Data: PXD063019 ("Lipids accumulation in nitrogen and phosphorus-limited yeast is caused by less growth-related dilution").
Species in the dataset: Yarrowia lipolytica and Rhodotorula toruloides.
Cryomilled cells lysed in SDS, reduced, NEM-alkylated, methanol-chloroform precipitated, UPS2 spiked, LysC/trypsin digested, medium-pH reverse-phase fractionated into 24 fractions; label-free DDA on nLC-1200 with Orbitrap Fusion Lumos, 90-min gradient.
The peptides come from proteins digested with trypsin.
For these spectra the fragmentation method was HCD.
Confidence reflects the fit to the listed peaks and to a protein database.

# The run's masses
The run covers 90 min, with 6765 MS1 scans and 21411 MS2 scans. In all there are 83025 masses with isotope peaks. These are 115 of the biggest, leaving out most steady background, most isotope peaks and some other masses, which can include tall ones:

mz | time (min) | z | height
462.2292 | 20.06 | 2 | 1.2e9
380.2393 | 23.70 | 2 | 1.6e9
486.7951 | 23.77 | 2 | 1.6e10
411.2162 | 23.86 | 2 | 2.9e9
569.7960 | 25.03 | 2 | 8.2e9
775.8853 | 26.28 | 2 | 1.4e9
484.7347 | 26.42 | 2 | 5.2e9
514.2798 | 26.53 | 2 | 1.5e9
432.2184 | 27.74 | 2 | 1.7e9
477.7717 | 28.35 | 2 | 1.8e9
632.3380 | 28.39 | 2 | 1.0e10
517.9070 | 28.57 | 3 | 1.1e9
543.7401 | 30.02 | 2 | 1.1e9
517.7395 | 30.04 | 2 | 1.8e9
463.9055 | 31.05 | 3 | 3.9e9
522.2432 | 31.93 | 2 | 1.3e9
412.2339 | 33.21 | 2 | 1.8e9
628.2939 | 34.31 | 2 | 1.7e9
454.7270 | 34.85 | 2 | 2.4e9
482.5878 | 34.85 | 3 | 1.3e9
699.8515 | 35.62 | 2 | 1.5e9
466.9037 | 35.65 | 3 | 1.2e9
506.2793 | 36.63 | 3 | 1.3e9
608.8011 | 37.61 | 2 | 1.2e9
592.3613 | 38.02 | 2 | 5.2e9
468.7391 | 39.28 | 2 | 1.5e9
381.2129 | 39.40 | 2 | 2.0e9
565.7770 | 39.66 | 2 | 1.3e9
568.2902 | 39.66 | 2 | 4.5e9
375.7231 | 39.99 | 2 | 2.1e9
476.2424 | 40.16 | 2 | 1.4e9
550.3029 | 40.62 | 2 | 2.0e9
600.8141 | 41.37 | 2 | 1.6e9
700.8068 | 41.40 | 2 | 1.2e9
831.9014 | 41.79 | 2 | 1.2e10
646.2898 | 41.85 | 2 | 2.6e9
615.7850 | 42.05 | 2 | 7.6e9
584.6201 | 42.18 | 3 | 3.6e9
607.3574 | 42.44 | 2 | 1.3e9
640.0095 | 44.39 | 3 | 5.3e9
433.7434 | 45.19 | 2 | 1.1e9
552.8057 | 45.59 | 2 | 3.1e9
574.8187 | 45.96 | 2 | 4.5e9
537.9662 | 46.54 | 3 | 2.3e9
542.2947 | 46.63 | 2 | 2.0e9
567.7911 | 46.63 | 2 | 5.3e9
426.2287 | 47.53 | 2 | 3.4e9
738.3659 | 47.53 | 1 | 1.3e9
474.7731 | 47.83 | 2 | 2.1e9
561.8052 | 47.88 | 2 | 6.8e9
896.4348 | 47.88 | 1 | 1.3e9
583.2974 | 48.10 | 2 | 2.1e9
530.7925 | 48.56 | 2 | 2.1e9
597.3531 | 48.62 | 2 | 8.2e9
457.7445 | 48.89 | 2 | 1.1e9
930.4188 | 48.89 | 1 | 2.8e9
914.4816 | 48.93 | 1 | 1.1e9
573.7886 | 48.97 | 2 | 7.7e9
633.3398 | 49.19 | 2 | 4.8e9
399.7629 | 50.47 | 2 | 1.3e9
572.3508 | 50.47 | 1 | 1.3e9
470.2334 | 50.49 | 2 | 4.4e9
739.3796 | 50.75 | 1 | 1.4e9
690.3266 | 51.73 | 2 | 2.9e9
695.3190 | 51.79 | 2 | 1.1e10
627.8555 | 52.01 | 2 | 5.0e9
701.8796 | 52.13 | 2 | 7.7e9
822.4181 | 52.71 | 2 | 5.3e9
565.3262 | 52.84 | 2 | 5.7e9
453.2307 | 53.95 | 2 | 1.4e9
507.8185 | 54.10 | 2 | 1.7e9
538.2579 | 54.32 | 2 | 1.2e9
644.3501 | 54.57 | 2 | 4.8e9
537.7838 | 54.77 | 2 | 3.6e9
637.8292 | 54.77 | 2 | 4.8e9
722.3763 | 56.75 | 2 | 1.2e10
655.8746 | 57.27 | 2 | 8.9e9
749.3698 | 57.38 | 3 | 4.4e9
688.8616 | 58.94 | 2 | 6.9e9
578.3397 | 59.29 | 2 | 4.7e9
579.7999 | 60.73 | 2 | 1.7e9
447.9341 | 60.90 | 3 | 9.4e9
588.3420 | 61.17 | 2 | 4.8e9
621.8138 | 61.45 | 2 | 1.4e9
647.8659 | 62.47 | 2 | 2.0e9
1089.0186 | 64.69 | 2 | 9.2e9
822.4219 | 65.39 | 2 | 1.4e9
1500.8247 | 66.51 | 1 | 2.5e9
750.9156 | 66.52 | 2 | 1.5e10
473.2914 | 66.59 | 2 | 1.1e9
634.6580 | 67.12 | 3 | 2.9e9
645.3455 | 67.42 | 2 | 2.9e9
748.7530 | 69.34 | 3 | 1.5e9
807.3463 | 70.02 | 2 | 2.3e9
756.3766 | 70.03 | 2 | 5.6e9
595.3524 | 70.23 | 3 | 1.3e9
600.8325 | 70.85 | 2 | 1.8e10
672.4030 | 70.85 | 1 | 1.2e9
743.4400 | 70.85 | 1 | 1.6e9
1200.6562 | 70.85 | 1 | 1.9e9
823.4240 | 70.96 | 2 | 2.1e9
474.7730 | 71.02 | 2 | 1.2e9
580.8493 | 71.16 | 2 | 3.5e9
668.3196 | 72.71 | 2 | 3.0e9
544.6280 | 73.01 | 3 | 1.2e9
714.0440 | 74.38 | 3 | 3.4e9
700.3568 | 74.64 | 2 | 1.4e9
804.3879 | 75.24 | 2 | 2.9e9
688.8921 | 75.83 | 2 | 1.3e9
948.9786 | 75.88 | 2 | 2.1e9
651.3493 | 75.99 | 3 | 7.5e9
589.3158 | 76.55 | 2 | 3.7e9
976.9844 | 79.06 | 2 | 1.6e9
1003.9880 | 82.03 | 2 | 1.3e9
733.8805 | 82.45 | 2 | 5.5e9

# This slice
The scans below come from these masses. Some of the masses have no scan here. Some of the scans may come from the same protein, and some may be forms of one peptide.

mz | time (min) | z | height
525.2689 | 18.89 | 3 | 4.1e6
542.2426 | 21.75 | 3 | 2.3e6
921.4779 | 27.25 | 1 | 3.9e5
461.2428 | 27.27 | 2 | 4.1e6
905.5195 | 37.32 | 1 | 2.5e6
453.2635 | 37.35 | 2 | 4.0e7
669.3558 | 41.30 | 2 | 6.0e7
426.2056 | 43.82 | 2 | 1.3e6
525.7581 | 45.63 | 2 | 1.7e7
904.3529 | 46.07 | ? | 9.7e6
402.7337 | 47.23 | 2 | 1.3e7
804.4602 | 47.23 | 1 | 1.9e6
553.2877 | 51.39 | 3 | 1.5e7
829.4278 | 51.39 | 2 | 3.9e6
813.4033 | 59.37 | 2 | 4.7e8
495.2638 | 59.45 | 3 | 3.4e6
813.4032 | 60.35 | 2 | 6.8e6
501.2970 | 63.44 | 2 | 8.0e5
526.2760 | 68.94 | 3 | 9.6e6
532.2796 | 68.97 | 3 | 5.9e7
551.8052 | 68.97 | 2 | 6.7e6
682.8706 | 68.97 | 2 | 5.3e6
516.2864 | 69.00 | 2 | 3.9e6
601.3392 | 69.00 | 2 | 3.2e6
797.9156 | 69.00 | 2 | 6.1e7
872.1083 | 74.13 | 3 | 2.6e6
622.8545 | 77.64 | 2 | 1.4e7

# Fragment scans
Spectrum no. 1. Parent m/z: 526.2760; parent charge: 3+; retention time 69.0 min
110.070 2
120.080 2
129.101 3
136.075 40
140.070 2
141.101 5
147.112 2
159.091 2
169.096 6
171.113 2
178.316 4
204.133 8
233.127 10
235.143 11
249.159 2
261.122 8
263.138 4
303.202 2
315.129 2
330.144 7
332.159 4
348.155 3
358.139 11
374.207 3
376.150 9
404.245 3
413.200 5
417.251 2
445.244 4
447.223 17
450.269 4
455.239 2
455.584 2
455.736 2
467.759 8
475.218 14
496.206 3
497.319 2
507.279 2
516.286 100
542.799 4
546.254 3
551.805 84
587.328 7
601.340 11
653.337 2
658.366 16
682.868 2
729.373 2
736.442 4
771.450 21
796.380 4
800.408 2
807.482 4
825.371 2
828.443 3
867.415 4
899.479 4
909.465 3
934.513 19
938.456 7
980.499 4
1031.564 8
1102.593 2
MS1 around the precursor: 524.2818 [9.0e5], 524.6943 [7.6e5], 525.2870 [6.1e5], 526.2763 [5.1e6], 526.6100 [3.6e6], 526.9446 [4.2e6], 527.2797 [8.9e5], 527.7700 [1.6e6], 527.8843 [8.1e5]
Possible peptides:
- [-18.0106]-ETYVAPYLAHFVGK: likely, 75%
Fragment annotation:
- Imm-H, 110.070
- Imm-F, 120.080
- y1-H2O, 129.101
- Imm-Y, 136.075
- int AP-CO, 141.101
- y1, 147.112
- int AP, 169.096
- int VA, 171.113
- y2, 204.133
- int PY-CO, 233.127
- int YV-CO, 235.143
- int PY, 261.122
- int YV, 263.138
- y3, 303.202
- int APY, 332.159
- a3, 348.155
- b3-H2O, 358.139
- int PYL, 374.207
- b3, 376.150
- int APYL, 445.244
- a4, 447.223
- y4, 450.269
- int AHFV, 455.239
- y12^3+, 455.584
- y8^2+, 467.759
- b4, 475.218
- y9^2+, 516.286
- b5, 546.254
- y10^2+, 551.805
- y5, 587.328
- y11^2+, 601.340
- y6, 658.366
- y12^2+, 682.868
- int PYLAHF, 729.373
- y7, 771.450
- y8, 934.513
- y9, 1031.564
- y10, 1102.593

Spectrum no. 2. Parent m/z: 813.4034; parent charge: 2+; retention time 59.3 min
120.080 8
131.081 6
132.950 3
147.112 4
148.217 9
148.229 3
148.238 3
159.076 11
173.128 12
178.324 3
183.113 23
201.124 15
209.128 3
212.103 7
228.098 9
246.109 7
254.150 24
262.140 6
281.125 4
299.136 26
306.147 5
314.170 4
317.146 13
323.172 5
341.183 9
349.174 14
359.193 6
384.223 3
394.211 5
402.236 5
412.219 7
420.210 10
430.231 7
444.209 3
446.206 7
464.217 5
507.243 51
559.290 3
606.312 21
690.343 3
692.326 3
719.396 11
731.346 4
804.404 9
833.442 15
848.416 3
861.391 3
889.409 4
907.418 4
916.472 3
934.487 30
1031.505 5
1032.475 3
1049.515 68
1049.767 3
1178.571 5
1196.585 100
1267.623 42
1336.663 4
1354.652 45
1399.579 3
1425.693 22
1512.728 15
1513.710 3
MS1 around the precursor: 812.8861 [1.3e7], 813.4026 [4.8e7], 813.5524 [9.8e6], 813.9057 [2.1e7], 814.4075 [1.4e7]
Possible peptides:
- ISASAFDTNLVSASDK: confident, 99%
Fragment annotation:
- Imm-F, 120.080
- int SA-CO, 131.081
- y1, 147.112
- int SA, 159.076
- a2, 173.128
- b2-H2O, 183.113
- b2, 201.124
- int SAS-H2O, 228.098
- int SAS, 246.109
- b3-H2O, 254.150
- y2, 262.140
- int SAF, 306.147
- int SASA, 317.146
- b4-H2O, 341.183
- y3, 349.174
- b4, 359.193
- a5, 402.236
- b5-H2O, 412.219
- y4, 420.210
- b5, 430.231
- int DTNL, 444.209
- y5, 507.243
- b6-H2O, 559.290
- y6, 606.312
- b7, 692.326
- y7, 719.396
- parent-H2O^2+, 804.404
- y8, 833.442
- b9-H2O, 889.409
- b9, 907.418
- y9-H2O, 916.472
- y9, 934.487
- y10-H2O, 1031.505
- y10, 1049.515
- y11-H2O, 1178.571
- y11, 1196.585
- y12, 1267.623
- y13, 1354.652
- y14, 1425.693
- y15, 1512.728

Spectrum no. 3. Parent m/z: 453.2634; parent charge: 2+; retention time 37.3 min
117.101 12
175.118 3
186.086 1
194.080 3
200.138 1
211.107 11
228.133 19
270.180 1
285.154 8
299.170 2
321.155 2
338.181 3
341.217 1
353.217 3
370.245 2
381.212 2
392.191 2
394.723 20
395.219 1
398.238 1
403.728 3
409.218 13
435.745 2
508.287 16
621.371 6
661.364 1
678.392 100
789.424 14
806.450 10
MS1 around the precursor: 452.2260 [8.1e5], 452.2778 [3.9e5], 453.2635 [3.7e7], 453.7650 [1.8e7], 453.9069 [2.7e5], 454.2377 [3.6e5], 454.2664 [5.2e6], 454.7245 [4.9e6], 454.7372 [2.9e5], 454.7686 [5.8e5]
Possible peptides:
- VQGLVAYR: confident, 99%
Fragment annotation:
- y1, 175.118
- int QG, 186.086
- a2, 200.138
- b2-NH3, 211.107
- b2, 228.133
- int GLV, 270.180
- b3, 285.154
- int QGL, 299.170
- y2-NH3, 321.155
- y2, 338.181
- int GLVA, 341.217
- a4, 370.245
- b4-NH3, 381.212
- y3-NH3, 392.191
- y7-NH3^2+, 395.219
- b4, 398.238
- y7^2+, 403.728
- y3, 409.218
- y4, 508.287
- y5, 621.371
- y6-NH3, 661.364
- y6, 678.392
- y7-NH3, 789.424
- y7, 806.450

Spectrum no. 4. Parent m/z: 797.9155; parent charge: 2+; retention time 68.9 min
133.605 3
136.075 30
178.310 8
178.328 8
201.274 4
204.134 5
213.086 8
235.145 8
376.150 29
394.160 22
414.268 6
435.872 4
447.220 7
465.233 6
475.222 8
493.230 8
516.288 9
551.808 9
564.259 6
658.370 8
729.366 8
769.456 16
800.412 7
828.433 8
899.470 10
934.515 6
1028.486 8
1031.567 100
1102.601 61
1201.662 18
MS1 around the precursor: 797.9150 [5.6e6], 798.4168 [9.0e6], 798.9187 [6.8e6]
Possible peptides:
- ETYVAPYLAHFVGK: probable, 90%
Fragment annotation:
- Imm-Y, 136.075
- y2, 204.134
- b2-H2O, 213.086
- b3-H2O, 376.150
- b3, 394.160
- a4, 465.233
- b4-H2O, 475.222
- b4, 493.230
- y9^2+, 516.288
- y10^2+, 551.808
- y6, 658.370
- y8, 934.515
- y9, 1031.567
- y10, 1102.601
- y11, 1201.662

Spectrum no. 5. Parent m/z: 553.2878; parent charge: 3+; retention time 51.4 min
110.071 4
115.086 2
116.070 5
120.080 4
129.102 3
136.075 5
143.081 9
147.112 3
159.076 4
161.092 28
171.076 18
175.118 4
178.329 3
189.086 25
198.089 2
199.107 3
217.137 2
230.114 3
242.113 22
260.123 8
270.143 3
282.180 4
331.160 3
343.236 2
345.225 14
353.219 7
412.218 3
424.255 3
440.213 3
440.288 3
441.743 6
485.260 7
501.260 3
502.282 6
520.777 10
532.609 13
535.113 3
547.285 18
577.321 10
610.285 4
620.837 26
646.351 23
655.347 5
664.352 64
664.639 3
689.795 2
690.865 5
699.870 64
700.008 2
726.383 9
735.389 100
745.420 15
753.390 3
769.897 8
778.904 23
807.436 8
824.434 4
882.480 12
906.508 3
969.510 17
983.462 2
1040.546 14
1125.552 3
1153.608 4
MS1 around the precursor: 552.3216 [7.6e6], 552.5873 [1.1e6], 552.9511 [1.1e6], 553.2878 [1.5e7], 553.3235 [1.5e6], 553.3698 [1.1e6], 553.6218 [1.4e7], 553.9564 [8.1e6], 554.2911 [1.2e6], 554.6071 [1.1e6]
Possible peptides:
- TSAASSLASHVVSN[+0.9840]GLR: confident, 98%
Fragment annotation:
- Imm-H, 110.071
- int AA-CO, 115.086
- int AA, 143.081
- int SA, 159.076
- a2, 161.092
- b2-H2O, 171.076
- y1, 175.118
- b2, 189.086
- int SAA, 230.114
- b3-H2O, 242.113
- b3, 260.123
- b4, 331.160
- y3, 345.225
- y8^2+, 441.743
- y9^2+, 485.260
- y10^2+, 520.777
- y5, 547.285
- y11^2+, 577.321
- y12^2+, 620.837
- y6, 646.351
- y13-H2O^2+, 655.347
- y13^2+, 664.352
- y14-H2O^2+, 690.865
- y14^2+, 699.870
- y15-H2O^2+, 726.383
- y15^2+, 735.389
- y7, 745.420
- y16-H2O^2+, 769.897
- y16^2+, 778.904
- y8, 882.480
- y9, 969.510
- y10, 1040.546

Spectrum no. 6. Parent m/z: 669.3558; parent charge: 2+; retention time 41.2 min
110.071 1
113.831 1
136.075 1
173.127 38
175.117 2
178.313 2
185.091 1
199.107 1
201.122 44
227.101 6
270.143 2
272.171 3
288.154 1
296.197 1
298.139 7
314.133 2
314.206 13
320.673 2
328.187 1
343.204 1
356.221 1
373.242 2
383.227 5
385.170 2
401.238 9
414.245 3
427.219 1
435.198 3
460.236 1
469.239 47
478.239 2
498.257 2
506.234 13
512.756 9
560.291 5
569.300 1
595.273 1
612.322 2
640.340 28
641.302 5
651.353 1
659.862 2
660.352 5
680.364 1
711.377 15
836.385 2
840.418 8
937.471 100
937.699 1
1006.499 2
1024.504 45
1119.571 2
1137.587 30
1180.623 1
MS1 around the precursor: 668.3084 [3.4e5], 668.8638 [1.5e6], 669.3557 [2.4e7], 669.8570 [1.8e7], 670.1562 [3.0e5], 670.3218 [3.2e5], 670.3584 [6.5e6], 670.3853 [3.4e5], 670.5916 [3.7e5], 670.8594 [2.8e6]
Possible peptides:
- TVLSPEAPEAAPR: confident, 99%
Fragment annotation:
- a2, 173.127
- y1, 175.117
- int SP, 185.091
- int PE-CO, 199.107
- b2, 201.122
- int PE, 227.101
- y2, 272.171
- b3-H2O, 296.197
- int PEA, 298.139
- int SPE, 314.133
- b3, 314.206
- y6^2+, 320.673
- y3, 343.204
- a4, 373.242
- b4-H2O, 383.227
- int SPEA, 385.170
- b4, 401.238
- y4, 414.245
- int LSPE, 427.219
- y9-H2O^2+, 460.236
- y9^2+, 469.239
- y10^2+, 512.756
- y11-H2O^2+, 560.291
- y11^2+, 569.300
- int PEAPEA, 595.273
- y6, 640.340
- parent-H2O^2+, 660.352
- b7-H2O, 680.364
- y7, 711.377
- y8, 840.418
- y9, 937.471
- y10-H2O, 1006.499
- y10, 1024.504
- y11-H2O, 1119.571
- y11, 1137.587

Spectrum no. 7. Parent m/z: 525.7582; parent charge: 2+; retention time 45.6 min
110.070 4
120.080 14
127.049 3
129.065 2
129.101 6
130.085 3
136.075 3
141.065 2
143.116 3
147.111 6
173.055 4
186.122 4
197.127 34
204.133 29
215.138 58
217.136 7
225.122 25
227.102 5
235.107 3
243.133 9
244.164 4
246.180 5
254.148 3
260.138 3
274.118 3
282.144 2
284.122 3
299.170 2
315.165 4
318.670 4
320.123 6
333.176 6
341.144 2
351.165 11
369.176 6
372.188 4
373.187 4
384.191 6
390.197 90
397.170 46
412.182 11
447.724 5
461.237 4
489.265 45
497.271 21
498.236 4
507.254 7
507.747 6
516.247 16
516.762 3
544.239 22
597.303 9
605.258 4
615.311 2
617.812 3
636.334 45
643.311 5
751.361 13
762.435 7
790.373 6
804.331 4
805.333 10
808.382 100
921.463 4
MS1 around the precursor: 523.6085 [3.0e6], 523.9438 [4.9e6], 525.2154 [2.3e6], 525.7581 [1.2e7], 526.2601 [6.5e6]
Possible peptides:
- ELGDFVGEGK: confident, 99%
Fragment annotation:
- Imm-F, 120.080
- y1-H2O, 129.101
- y1-NH3, 130.085
- y1, 147.111
- int GD, 173.055
- y2-H2O, 186.122
- y2, 204.133
- a2, 215.138
- b2-H2O, 225.122
- b2, 243.133
- b3-H2O, 282.144
- y3-H2O, 315.165
- y6^2+, 318.670
- int GDF, 320.123
- y3, 333.176
- y4-H2O, 372.188
- y4, 390.197
- b4-H2O, 397.170
- y9^2+, 461.237
- y5, 489.265
- b5-H2O, 544.239
- y6, 636.334
- b6-H2O, 643.311
- y7, 751.361
- y8-H2O, 790.373
- y8, 808.382
- y9, 921.463

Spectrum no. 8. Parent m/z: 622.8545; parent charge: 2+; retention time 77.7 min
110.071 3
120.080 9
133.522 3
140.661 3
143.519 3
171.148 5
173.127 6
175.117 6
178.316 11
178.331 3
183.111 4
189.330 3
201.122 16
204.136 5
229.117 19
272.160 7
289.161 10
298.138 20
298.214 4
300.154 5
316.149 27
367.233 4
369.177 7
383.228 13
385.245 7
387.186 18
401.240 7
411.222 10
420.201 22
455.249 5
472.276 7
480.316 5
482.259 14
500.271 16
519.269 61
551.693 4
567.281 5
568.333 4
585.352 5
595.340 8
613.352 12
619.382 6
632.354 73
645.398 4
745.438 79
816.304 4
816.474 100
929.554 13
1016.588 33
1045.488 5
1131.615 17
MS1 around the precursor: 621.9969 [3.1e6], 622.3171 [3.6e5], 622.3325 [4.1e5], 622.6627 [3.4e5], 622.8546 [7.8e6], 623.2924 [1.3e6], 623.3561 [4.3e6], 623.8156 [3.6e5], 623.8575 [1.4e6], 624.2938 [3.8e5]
Possible peptides:
- LDSLALIVMNR: confident, 99%
Fragment annotation:
- y1, 175.117
- a2, 201.122
- b2, 229.117
- int SLA, 272.160
- y2, 289.161
- b3-H2O, 298.138
- b3, 316.149
- int SLAL, 385.245
- int DSLA, 387.186
- b4-H2O, 411.222
- y3, 420.201
- a5, 472.276
- b5-H2O, 482.259
- b5, 500.271
- y4, 519.269
- b6-H2O, 595.340
- b6, 613.352
- y5, 632.354
- y6, 745.438
- y7, 816.474
- y8, 929.554
- y9, 1016.588
- y10, 1131.615

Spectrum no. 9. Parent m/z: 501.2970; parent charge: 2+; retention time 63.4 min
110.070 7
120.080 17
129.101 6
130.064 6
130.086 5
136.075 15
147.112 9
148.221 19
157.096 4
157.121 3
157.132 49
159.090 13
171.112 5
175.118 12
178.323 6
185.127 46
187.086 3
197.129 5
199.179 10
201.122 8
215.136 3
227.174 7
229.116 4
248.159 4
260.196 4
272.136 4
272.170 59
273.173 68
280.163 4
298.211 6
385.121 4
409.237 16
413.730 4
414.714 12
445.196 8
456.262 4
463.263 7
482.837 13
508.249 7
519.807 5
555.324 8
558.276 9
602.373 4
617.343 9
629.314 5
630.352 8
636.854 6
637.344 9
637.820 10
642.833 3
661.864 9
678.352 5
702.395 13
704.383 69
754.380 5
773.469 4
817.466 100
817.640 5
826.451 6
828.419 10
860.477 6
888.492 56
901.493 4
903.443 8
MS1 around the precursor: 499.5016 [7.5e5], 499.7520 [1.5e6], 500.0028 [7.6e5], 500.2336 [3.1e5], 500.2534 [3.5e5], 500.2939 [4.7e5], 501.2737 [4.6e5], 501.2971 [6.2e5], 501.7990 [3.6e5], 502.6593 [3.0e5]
Possible peptides:
- LAISDELLK: confident, 99%
Fragment annotation:
- y1-H2O, 129.101
- y1-NH3, 130.086
- y1, 147.112
- a2, 157.132
- b2, 185.127
- int LL-CO, 199.179
- int IS, 201.122
- int LL, 227.174
- y2, 260.196
- b3, 298.211
- y7^2+, 409.237
- y5, 617.343
- b6, 629.314
- y6, 704.383
- y7, 817.466
- y8, 888.492

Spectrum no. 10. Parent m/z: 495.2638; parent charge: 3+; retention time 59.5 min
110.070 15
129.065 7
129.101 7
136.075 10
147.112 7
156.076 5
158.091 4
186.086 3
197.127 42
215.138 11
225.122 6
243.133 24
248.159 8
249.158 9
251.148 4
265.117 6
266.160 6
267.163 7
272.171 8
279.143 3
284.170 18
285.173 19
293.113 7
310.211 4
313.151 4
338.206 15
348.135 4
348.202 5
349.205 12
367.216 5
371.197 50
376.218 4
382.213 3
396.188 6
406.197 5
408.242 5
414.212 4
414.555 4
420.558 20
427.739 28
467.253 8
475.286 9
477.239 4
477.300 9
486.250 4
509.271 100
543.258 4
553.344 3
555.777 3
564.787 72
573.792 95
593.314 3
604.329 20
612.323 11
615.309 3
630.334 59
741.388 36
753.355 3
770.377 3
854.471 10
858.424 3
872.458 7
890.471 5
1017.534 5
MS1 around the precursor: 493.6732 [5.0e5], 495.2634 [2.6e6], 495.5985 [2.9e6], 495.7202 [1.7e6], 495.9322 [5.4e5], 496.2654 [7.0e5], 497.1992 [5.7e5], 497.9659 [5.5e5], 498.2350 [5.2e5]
Possible peptides: none found

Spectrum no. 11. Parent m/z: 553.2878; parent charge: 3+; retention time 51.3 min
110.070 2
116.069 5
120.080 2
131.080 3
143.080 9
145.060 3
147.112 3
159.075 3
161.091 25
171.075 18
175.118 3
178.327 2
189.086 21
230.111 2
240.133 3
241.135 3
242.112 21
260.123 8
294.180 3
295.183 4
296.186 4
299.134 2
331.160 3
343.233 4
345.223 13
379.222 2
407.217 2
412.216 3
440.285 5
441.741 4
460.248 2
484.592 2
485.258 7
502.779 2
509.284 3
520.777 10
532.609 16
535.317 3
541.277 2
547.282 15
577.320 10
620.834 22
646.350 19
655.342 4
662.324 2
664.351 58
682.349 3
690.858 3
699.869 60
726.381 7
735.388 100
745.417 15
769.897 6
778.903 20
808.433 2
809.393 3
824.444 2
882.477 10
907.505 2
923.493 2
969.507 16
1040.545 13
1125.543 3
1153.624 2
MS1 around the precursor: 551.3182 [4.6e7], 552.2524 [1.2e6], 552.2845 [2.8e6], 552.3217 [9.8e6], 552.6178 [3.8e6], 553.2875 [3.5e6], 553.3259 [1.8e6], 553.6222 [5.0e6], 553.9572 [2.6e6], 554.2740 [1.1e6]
The same precursor as scan 5 and at about the same time. Recurring here: that scan's y10, y10^2+, y11^2+, y12^2+, y13^2+, y14^2+, y15^2+ and y16^2+.
Possible peptides:
- TSAASSLASHVVSN[+0.9840]GLR: confident, 99%
Fragment annotation:
- Imm-H, 110.070
- int SA-CO, 131.080
- int AA, 143.080
- int SA, 159.075
- a2, 161.091
- b2-H2O, 171.075
- y1, 175.118
- b2, 189.086
- int SAA, 230.111
- b3-H2O, 242.112
- b3, 260.123
- b4, 331.160
- y3, 345.223
- y8^2+, 441.741
- y4, 460.248
- y9^2+, 485.258
- y10^2+, 520.777
- y5, 547.282
- y11^2+, 577.320
- y12^2+, 620.834
- y6, 646.350
- y13-H2O^2+, 655.342
- y13^2+, 664.351
- y14-H2O^2+, 690.858
- y14^2+, 699.869
- y15-H2O^2+, 726.381
- y15^2+, 735.388
- y7, 745.417
- y16-H2O^2+, 769.897
- y16^2+, 778.903
- y8, 882.477
- y9, 969.507
- y10, 1040.545
- y11, 1153.624

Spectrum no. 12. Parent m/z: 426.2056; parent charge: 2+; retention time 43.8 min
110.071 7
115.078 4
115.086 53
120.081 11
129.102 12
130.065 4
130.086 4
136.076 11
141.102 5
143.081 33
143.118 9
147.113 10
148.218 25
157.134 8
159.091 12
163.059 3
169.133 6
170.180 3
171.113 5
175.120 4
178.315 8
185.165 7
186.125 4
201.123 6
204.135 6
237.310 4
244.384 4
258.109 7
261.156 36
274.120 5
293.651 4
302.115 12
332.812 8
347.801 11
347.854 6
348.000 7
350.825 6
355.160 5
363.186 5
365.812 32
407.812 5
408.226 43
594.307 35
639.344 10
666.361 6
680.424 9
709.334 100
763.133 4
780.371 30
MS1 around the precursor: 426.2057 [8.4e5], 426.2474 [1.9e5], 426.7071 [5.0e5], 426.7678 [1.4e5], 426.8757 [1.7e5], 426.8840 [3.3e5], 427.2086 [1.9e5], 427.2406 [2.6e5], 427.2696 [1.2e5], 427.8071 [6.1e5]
Possible peptides:
- AADWFGGK: confident, 99%
Fragment annotation:
- a2, 115.086
- Imm-F, 120.081
- y1-H2O, 129.102
- y1-NH3, 130.086
- b2, 143.081
- y1, 147.113
- Imm-W, 159.091
- y2-H2O, 186.125
- y2, 204.135
- b3, 258.109
- y3, 261.156
- int DW-CO, 274.120
- int DW, 302.115
- y4, 408.226
- y5, 594.307
- y6, 709.334
- y7, 780.371

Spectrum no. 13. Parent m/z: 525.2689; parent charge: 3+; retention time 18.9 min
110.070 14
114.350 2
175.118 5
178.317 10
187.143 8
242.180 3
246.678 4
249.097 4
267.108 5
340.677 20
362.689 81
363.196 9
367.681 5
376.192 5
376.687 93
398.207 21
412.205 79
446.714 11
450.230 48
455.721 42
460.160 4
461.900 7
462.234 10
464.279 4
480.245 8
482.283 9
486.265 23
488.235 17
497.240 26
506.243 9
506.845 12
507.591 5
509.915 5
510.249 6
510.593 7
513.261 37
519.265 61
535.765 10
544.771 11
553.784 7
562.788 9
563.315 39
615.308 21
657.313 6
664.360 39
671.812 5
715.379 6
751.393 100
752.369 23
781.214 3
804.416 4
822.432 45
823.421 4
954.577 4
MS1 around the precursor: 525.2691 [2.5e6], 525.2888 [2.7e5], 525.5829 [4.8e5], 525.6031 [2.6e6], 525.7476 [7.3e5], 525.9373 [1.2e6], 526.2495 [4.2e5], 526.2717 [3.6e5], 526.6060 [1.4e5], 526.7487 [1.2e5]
Possible peptides: no peptide assigned

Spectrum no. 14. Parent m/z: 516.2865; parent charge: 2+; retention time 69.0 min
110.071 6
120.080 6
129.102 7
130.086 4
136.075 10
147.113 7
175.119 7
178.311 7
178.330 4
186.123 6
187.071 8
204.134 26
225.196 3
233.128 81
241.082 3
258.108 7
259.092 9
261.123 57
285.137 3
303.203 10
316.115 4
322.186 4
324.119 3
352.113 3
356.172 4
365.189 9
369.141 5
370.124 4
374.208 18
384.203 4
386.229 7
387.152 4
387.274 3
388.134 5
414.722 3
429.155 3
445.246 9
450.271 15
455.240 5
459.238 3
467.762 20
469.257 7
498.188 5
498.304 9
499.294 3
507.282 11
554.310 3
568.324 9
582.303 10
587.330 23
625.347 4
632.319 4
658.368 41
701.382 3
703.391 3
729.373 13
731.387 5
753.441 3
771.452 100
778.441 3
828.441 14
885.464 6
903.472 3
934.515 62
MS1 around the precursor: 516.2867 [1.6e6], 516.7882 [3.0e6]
Relative to scan 4, this peptide measures about 563.26 Da lighter. The two peak together, so the shorter may have broken off the longer in the ion source. The peaks in common include scan 4's y2, y6 and y8.
Possible peptides:
- PYLAHFVGK: confident, 99%
Fragment annotation:
- Imm-H, 110.071
- Imm-F, 120.080
- y1-H2O, 129.102
- y1-NH3, 130.086
- Imm-Y, 136.075
- y1, 147.113
- y2-H2O, 186.123
- y2, 204.134
- a2, 233.128
- b2, 261.123
- int HF, 285.137
- y3, 303.203
- int LAH, 322.186
- int AHF, 356.172
- b6^2+, 365.189
- b3, 374.208
- int HFV, 384.203
- y7^2+, 386.229
- b7^2+, 414.722
- b4, 445.246
- y4, 450.271
- int AHFV, 455.240
- y8^2+, 467.762
- int LAHF, 469.257
- parent-H2O^2+, 507.282
- a5, 554.310
- b5, 582.303
- y5, 587.330
- y6, 658.368
- a6, 701.382
- b6, 729.373
- y7, 771.452
- b7, 828.441
- b8, 885.464
- y8, 934.515

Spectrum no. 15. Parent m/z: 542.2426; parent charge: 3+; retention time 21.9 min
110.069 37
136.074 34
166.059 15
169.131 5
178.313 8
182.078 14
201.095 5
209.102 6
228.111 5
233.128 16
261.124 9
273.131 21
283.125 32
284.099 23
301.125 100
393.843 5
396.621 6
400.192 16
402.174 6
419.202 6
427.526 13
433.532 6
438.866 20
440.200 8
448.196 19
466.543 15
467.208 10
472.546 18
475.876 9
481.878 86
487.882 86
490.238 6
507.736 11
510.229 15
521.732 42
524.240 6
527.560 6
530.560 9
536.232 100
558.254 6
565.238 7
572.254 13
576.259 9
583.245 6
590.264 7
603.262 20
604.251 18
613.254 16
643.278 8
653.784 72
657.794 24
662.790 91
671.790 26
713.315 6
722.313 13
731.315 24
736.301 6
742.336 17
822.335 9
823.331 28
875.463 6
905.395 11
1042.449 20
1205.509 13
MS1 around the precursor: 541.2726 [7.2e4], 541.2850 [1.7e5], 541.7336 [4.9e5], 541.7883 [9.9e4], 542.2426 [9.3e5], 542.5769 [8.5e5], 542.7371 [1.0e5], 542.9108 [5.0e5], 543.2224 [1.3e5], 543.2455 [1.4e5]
Possible peptides:
- YHVQNREDYHTY: confident, 99%
Fragment annotation:
- Imm-H, 110.069
- Imm-Y, 136.074
- y1, 182.078
- a2, 273.131
- y2, 283.125
- b2, 301.125
- b3, 400.192
- y3-H2O, 402.174
- y11^3+, 487.882
- b8^2+, 521.732
- parent-H2O^3+, 536.232
- y4-H2O, 565.238
- y4, 583.245
- b9^2+, 603.262
- y9-H2O^2+, 604.251
- y9^2+, 613.254
- y10-H2O^2+, 653.784
- y10^2+, 662.790
- b10^2+, 671.790
- b11-H2O^2+, 713.315
- b11^2+, 722.313
- y11^2+, 731.315
- b8, 1042.449
- b9, 1205.509

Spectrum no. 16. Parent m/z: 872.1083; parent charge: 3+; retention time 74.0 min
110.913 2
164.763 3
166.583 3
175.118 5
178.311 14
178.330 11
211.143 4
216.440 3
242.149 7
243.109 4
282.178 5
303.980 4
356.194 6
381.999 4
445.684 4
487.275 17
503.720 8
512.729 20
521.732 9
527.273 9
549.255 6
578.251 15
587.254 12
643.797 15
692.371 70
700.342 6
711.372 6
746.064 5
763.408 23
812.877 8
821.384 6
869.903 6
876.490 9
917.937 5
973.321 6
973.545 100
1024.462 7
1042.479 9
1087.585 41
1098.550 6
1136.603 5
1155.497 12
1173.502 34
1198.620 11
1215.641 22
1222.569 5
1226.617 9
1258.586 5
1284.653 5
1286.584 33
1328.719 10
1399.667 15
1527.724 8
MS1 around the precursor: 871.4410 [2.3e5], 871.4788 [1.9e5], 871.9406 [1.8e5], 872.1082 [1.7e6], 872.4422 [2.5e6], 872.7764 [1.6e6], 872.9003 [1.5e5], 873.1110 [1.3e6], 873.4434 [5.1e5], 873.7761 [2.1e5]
Possible peptides:
- VM[+15.9949]LHNQDTSMILQNPLAPGSLYR: probable, 85%
- VMLHNQDTSM[+15.9949]ILQNPLAPGSLYR: unlikely, 5%
The doubt is over which residue is modified.
Fragment annotation (top candidate):
- y1, 175.118
- int PL, 211.143
- int LQ, 242.149
- int NQ, 243.109
- int PLA, 282.178
- int LQN, 356.194
- y9^2+, 487.275
- b9-H2O^2+, 512.729
- b9^2+, 521.732
- b10-H2O^2+, 578.251
- b10^2+, 587.254
- b11^2+, 643.797
- y6, 692.371
- b12^2+, 700.342
- y7, 763.408
- b14-NH3^2+, 812.877
- b14^2+, 821.384
- y8, 876.490
- b16-NH3^2+, 917.937
- y9, 973.545
- y10, 1087.585
- b10-H2O, 1155.497
- b10, 1173.502
- y11-NH3, 1198.620
- y11, 1215.641
- a11, 1258.586
- b11, 1286.584
- y12, 1328.719
- b12, 1399.667
- b13, 1527.724

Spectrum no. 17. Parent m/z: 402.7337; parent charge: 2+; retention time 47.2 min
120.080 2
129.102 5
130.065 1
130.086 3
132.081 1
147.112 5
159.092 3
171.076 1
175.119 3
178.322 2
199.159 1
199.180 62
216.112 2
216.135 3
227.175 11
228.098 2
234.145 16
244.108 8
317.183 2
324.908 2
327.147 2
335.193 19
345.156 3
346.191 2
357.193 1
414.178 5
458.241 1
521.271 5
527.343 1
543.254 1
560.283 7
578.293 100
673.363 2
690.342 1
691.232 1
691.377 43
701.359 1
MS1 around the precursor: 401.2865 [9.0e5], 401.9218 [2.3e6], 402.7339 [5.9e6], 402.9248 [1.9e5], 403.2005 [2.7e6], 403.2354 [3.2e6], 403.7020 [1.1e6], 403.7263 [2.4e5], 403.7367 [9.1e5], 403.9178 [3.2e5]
Possible peptides:
- LLGWTSK: confident, 99%
Fragment annotation:
- y1-H2O, 129.102
- y1-NH3, 130.086
- y1, 147.112
- Imm-W, 159.092
- a2, 199.180
- int GW-CO, 216.112
- y2-H2O, 216.135
- b2, 227.175
- y2, 234.145
- int GW, 244.108
- y3-H2O, 317.183
- int GWT-H2O, 327.147
- y3, 335.193
- int GWT, 345.156
- y6^2+, 346.191
- int LGW, 357.193
- int LGWT, 458.241
- y4, 521.271
- y5-H2O, 560.283
- y5, 578.293
- y6-H2O, 673.363
- y6, 691.377

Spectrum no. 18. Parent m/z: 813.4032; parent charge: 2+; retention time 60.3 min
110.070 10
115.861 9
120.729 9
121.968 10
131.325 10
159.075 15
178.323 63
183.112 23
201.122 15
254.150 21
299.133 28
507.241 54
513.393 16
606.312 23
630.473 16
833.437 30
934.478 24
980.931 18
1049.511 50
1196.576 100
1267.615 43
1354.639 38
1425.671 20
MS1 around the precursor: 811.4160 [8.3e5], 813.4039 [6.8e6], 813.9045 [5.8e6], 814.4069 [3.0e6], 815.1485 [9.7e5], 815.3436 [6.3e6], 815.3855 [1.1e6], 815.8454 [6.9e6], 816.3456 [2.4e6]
Same precursor as scan 2. Recurring here: scan 2's y6, y8, y9, y10, y11, y12, y13 and y14.
Possible peptides:
- ISASAFDTNLVSASDK: confident, 99%
Fragment annotation:
- int SA, 159.075
- b2-H2O, 183.112
- b2, 201.122
- b3-H2O, 254.150
- y5, 507.241
- y6, 606.312
- y8, 833.437
- y9, 934.478
- y10, 1049.511
- y11, 1196.576
- y12, 1267.615
- y13, 1354.639
- y14, 1425.671

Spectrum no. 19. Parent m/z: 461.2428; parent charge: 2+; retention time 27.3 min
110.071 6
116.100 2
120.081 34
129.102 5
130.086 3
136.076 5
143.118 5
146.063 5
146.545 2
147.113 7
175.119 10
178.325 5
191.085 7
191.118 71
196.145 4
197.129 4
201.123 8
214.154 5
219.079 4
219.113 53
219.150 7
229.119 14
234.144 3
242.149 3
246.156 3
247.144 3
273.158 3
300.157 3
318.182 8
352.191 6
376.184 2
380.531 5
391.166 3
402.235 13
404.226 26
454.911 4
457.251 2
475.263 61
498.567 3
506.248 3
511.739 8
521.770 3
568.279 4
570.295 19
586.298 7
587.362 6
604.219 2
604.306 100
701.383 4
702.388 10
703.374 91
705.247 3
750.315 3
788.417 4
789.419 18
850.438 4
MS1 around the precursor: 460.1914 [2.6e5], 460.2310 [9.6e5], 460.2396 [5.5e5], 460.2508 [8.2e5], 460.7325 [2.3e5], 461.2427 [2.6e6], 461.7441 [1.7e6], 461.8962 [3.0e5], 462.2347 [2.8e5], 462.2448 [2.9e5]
Possible peptides:
- AFVEAGTAR: confident, 99%
Fragment annotation:
- Imm-F, 120.081
- y1, 175.119
- a2, 191.118
- int VE-CO, 201.123
- b2, 219.113
- int FV-CO, 219.150
- int VE, 229.119
- y2, 246.156
- int FV, 247.144
- int VEA, 300.157
- b3, 318.182
- y7^2+, 352.191
- y4, 404.226
- y5-H2O, 457.251
- y5, 475.263
- y6-H2O, 586.298
- y6, 604.306
- y7, 703.374
- y8, 850.438

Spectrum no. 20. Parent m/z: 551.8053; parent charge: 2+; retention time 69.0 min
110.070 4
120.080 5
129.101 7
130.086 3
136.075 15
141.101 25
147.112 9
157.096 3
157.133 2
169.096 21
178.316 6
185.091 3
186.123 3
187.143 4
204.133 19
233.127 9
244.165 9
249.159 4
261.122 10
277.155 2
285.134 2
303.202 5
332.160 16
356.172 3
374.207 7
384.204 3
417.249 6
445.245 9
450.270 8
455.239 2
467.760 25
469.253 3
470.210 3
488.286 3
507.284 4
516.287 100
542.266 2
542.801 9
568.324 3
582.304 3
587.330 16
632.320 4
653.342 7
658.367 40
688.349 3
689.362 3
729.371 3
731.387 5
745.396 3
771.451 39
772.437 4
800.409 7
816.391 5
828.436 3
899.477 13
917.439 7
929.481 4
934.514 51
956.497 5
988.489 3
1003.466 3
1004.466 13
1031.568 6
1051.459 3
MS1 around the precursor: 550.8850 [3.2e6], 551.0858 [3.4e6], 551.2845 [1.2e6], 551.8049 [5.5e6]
Against scan 14, this peptide measures about 71.04 Da heavier. The peaks in common include that scan's y2, y3, y4, y5, y6, y7, y8 and y8^2+. Shifted by that mass: that scan's b2 to 332.160 (b3 here), b3 to 445.245 (b4 here), b5 to 653.342 (b6 here), b6 to 800.409 (b7 here), b7 to 899.477 (b8 here).
Possible peptides:
- APYLAHFVGK: confident, 99%
Fragment annotation:
- Imm-H, 110.070
- Imm-F, 120.080
- y1-H2O, 129.101
- y1-NH3, 130.086
- Imm-Y, 136.075
- a2, 141.101
- y1, 147.112
- int VG, 157.096
- b2, 169.096
- y2-H2O, 186.123
- y2, 204.133
- int PY-CO, 233.127
- int YL-CO, 249.159
- int PY, 261.122
- int YL, 277.155
- int HF, 285.134
- y3, 303.202
- b3, 332.160
- int AHF, 356.172
- int PYL, 374.207
- int HFV, 384.204
- a4, 417.249
- b4, 445.245
- y4, 450.270
- int AHFV, 455.239
- y8^2+, 467.760
- int LAHF, 469.253
- parent-H2O^2+, 542.801
- int PYLAH, 582.304
- y5, 587.330
- b6, 653.342
- y6, 658.367
- int PYLAHF, 729.371
- y7, 771.451
- b7, 800.409
- b8, 899.477
- y8, 934.514
- b9, 956.497
- y9, 1031.568

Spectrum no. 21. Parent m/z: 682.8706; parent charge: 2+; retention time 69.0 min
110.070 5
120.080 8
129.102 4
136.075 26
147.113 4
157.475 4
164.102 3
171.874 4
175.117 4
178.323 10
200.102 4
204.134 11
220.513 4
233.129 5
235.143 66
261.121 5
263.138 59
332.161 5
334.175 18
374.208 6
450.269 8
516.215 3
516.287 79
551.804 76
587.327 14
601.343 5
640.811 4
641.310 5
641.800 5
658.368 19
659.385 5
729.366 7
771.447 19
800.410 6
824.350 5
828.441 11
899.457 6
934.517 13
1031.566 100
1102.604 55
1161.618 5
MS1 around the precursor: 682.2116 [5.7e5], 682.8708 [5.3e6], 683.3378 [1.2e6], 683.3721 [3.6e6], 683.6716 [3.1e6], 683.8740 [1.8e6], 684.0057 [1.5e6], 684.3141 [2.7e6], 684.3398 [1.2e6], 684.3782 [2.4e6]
Against scan 4, the neutral mass is about 230.09 Da lighter. Shared peaks include that scan's y2, y6, y8, y9, y9^2+, y10 and y10^2+. Moved by the same mass: scan 4's b4 to 263.138 (b2 here).
Possible peptides:
- YVAPYLAHFVGK: confident, 99%
Fragment annotation:
- Imm-H, 110.070
- Imm-F, 120.080
- y1-H2O, 129.102
- Imm-Y, 136.075
- y1, 147.113
- y2, 204.134
- int PY-CO, 233.129
- a2, 235.143
- int PY, 261.121
- b2, 263.138
- int APY, 332.161
- b3, 334.175
- int PYL, 374.208
- y4, 450.269
- y9^2+, 516.287
- y10^2+, 551.804
- y5, 587.327
- y11^2+, 601.343
- y6, 658.368
- int PYLAHF, 729.366
- y7, 771.447
- y8, 934.517
- y9, 1031.566
- y10, 1102.604
- b10, 1161.618

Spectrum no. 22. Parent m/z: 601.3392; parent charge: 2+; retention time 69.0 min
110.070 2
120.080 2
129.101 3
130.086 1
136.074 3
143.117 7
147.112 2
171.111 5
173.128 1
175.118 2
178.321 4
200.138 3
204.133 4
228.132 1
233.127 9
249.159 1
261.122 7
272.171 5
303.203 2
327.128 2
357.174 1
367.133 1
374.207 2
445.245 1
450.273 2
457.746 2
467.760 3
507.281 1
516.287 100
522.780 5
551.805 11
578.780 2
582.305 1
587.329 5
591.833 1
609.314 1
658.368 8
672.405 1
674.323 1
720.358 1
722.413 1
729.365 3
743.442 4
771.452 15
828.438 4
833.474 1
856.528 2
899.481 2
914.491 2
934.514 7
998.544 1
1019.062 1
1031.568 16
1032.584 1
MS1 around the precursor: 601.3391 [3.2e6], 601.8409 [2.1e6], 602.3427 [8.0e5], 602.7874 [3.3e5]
Relative to scan 20, this peptide measures about 99.07 Da heavier. Recurring here: that scan's y3, y4, y5, y6, y7, y8, y8^2+ and y9. Shifted by that mass: that scan's b7 to 899.481 (b8 here), b8 to 998.544 (b9 here).
Possible peptides:
- VAPYLAHFVGK: confident, 99%
Fragment annotation:
- Imm-H, 110.070
- Imm-F, 120.080
- y1-H2O, 129.101
- y1-NH3, 130.086
- Imm-Y, 136.074
- a2, 143.117
- y1, 147.112
- b2, 171.111
- y2, 204.133
- int PY-CO, 233.127
- int PY, 261.122
- y3, 303.203
- int PYL, 374.207
- int APYL, 445.245
- y4, 450.273
- y8^2+, 467.760
- y9^2+, 516.287
- y10^2+, 551.805
- int PYLAH, 582.305
- y5, 587.329
- y6, 658.368
- y7, 771.452
- b8, 899.481
- y8, 934.514
- b9, 998.544
- y9, 1031.568

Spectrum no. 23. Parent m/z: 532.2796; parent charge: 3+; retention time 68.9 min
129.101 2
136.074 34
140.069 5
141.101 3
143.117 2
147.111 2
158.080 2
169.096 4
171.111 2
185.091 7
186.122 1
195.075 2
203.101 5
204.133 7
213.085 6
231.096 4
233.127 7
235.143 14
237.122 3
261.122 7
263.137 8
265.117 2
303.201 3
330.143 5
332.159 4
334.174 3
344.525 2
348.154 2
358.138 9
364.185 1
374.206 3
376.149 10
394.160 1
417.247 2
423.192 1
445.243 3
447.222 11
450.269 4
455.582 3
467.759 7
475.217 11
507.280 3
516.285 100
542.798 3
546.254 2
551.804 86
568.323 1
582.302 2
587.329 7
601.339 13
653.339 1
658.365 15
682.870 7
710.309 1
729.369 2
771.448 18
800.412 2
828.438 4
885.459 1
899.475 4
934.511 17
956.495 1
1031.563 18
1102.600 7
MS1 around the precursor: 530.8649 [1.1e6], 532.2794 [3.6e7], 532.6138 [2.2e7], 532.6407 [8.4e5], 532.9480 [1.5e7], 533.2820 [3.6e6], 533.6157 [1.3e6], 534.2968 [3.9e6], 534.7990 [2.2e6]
Same neutral mass as scan 4, in a different charge state and at about the same time. The peaks in common include scan 4's b3, y2, y6, y8, y9, y9^2+, y10 and y10^2+.
Possible peptides:
- ETYVAPYLAHFVGK: confident, 99%
Fragment annotation:
- y1-H2O, 129.101
- Imm-Y, 136.074
- int AP-CO, 141.101
- int VA-CO, 143.117
- y1, 147.111
- int AP, 169.096
- int VA, 171.111
- y2-H2O, 186.122
- a2, 203.101
- y2, 204.133
- b2-H2O, 213.085
- b2, 231.096
- int PY-CO, 233.127
- int YV-CO, 235.143
- int TY-CO, 237.122
- int PY, 261.122
- int YV, 263.137
- int TY, 265.117
- y3, 303.201
- int APY, 332.159
- int YVA, 334.174
- int TYV, 364.185
- int PYL, 374.206
- b3-H2O, 376.149
- b3, 394.160
- int APYL, 445.243
- y4, 450.269
- y12^3+, 455.582
- y8^2+, 467.759
- b4-H2O, 475.217
- y9^2+, 516.285
- b5-H2O, 546.254
- y10^2+, 551.804
- int PYLAH, 582.302
- y5, 587.329
- y11^2+, 601.339
- y6, 658.365
- y12^2+, 682.870
- int PYLAHF, 729.369
- y7, 771.448
- y8, 934.511
- y9, 1031.563
- y10, 1102.600

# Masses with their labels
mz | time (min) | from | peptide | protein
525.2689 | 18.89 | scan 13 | no label | -
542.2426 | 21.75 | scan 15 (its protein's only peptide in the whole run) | YHVQNREDYHTY | U3 small nucleolar ribonucleoprotein protein IMP3 (A0A0K3CD76) (rests on one peptide)
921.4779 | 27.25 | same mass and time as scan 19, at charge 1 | AFVEAGTAR | BY PROTMAP: gi|472587370|gb|EMS24869.1| actin-interacting protein 3 [Rhodosporidium toruloides NP11] gi|647401299|emb|CDR47439.1| RHTO0S14e03708g1_1 [Rhodosporidium toruloides] (A0A0K3CAE6)
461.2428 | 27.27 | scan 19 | AFVEAGTAR | BY PROTMAP: gi|472587370|gb|EMS24869.1| actin-interacting protein 3 [Rhodosporidium toruloides NP11] gi|647401299|emb|CDR47439.1| RHTO0S14e03708g1_1 [Rhodosporidium toruloides] (A0A0K3CAE6)
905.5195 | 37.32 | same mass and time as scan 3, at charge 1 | VQGLVAYR | Mitotic spindle assembly checkpoint protein MAD2 (A0A511K8I8)
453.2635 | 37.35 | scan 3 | VQGLVAYR | Mitotic spindle assembly checkpoint protein MAD2 (A0A511K8I8)
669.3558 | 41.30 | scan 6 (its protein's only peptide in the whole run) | TVLSPEAPEAAPR | Transmembrane 9 superfamily member (A0A0K3CAU8) (rests on one peptide)
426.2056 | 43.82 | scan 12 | AADWFGGK | Coronin (A0A0K3C4W7)
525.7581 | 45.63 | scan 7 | ELGDFVGEGK | BY PROTMAP: gi|472587370|gb|EMS24869.1| actin-interacting protein 3 [Rhodosporidium toruloides NP11] gi|647401299|emb|CDR47439.1| RHTO0S14e03708g1_1 [Rhodosporidium toruloides] (A0A0K3CAE6)
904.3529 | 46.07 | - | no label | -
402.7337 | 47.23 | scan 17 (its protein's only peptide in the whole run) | LLGWTSK | Uncharacterized protein (A0A2T0AGV3) (rests on one peptide)
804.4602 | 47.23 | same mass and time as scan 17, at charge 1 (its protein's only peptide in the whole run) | LLGWTSK | Uncharacterized protein (A0A2T0AGV3) (rests on one peptide)
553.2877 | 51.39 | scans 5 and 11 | TSAASSLASHVVSN[+0.9840]GLR | BY PROTMAP: gi|472586193|gb|EMS23721.1| elongation factor 3 [Rhodosporidium toruloides NP11] gi|647397721|emb|CDR40957.1| RHTO0S05e09714g1_1 [Rhodosporidium toruloides] (A0A0K3CSR9)
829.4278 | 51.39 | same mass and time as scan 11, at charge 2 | TSAASSLASHVVSN[+0.9840]GLR | BY PROTMAP: gi|472586193|gb|EMS23721.1| elongation factor 3 [Rhodosporidium toruloides NP11] gi|647397721|emb|CDR40957.1| RHTO0S05e09714g1_1 [Rhodosporidium toruloides] (A0A0K3CSR9)
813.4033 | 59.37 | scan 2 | ISASAFDTNLVSASDK | Coronin (A0A0K3C4W7)
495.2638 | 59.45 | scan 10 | no label | -
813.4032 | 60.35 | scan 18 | ISASAFDTNLVSASDK | Coronin (A0A0K3C4W7)
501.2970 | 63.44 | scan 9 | LAISDELLK | BY PROTMAP: gi|472586193|gb|EMS23721.1| elongation factor 3 [Rhodosporidium toruloides NP11] gi|647397721|emb|CDR40957.1| RHTO0S05e09714g1_1 [Rhodosporidium toruloides] (A0A0K3CSR9)
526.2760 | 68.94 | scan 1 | [-18.0106]-ETYVAPYLAHFVGK (uncertain) | BY PROTMAP: gi|472586193|gb|EMS23721.1| elongation factor 3 [Rhodosporidium toruloides NP11] gi|647397721|emb|CDR40957.1| RHTO0S05e09714g1_1 [Rhodosporidium toruloides] (A0A0K3CSR9), if the peptide is right
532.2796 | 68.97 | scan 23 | ETYVAPYLAHFVGK | BY PROTMAP: gi|472586193|gb|EMS23721.1| elongation factor 3 [Rhodosporidium toruloides NP11] gi|647397721|emb|CDR40957.1| RHTO0S05e09714g1_1 [Rhodosporidium toruloides] (A0A0K3CSR9)
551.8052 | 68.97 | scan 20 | APYLAHFVGK | BY PROTMAP: gi|472586193|gb|EMS23721.1| elongation factor 3 [Rhodosporidium toruloides NP11] gi|647397721|emb|CDR40957.1| RHTO0S05e09714g1_1 [Rhodosporidium toruloides] (A0A0K3CSR9)
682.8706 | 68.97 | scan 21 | YVAPYLAHFVGK | BY PROTMAP: gi|472586193|gb|EMS23721.1| elongation factor 3 [Rhodosporidium toruloides NP11] gi|647397721|emb|CDR40957.1| RHTO0S05e09714g1_1 [Rhodosporidium toruloides] (A0A0K3CSR9)
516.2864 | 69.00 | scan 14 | PYLAHFVGK | BY PROTMAP: gi|472586193|gb|EMS23721.1| elongation factor 3 [Rhodosporidium toruloides NP11] gi|647397721|emb|CDR40957.1| RHTO0S05e09714g1_1 [Rhodosporidium toruloides] (A0A0K3CSR9)
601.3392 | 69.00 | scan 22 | VAPYLAHFVGK | BY PROTMAP: gi|472586193|gb|EMS23721.1| elongation factor 3 [Rhodosporidium toruloides NP11] gi|647397721|emb|CDR40957.1| RHTO0S05e09714g1_1 [Rhodosporidium toruloides] (A0A0K3CSR9)
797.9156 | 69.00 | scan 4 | ETYVAPYLAHFVGK | BY PROTMAP: gi|472586193|gb|EMS23721.1| elongation factor 3 [Rhodosporidium toruloides NP11] gi|647397721|emb|CDR40957.1| RHTO0S05e09714g1_1 [Rhodosporidium toruloides] (A0A0K3CSR9)
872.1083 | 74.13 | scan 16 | VM[+15.9949]LHNQDTSMILQNPLAPGSLYR (site uncertain) | BY PROTMAP: gi|472584437|gb|EMS22031.1| vacuolar import and degradation protein [Rhodosporidium toruloides NP11] (A0A0K3CSF1)
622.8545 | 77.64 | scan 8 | LDSLALIVMNR | Mitotic spindle assembly checkpoint protein MAD2 (A0A511K8I8)

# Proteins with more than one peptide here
- Scans 2, 12 and 18: 2 peptides of Coronin (FGENESH: predicted gene_1.555, A0A0K3C4W7). These scans cover residues 29-44 and 380-387 of its 525 residues.
- Scans 3 and 8: 2 peptides of Mitotic spindle assembly checkpoint protein MAD2 (Rt10032_c02g0685, A0A511K8I8). These scans cover residues 81-91 and 211-218 of its 224 residues.
- Scans 4, 5, 9, 11, 14, 20, 21, 22 and 23: 7 peptides of BY PROTMAP: gi|472586193|gb|EMS23721.1| elongation factor 3 [Rhodosporidium toruloides NP11] gi|647397721|emb|CDR40957.1| RHTO0S05e09714g1_1 [Rhodosporidium toruloides] (FGENESH: predicted gene_12.262, A0A0K3CSR9). These scans cover residues 30-46, 397-410 and 414-422 of its 1117 residues. Scan 1 may belong here too.
- Scans 7 and 19: 2 peptides of BY PROTMAP: gi|472587370|gb|EMS24869.1| actin-interacting protein 3 [Rhodosporidium toruloides NP11] gi|647401299|emb|CDR47439.1| RHTO0S14e03708g1_1 [Rhodosporidium toruloides] (FGENESH: predicted gene_2.652, A0A0K3CAE6). These scans cover residues 836-844 and 1024-1033 of its 1061 residues.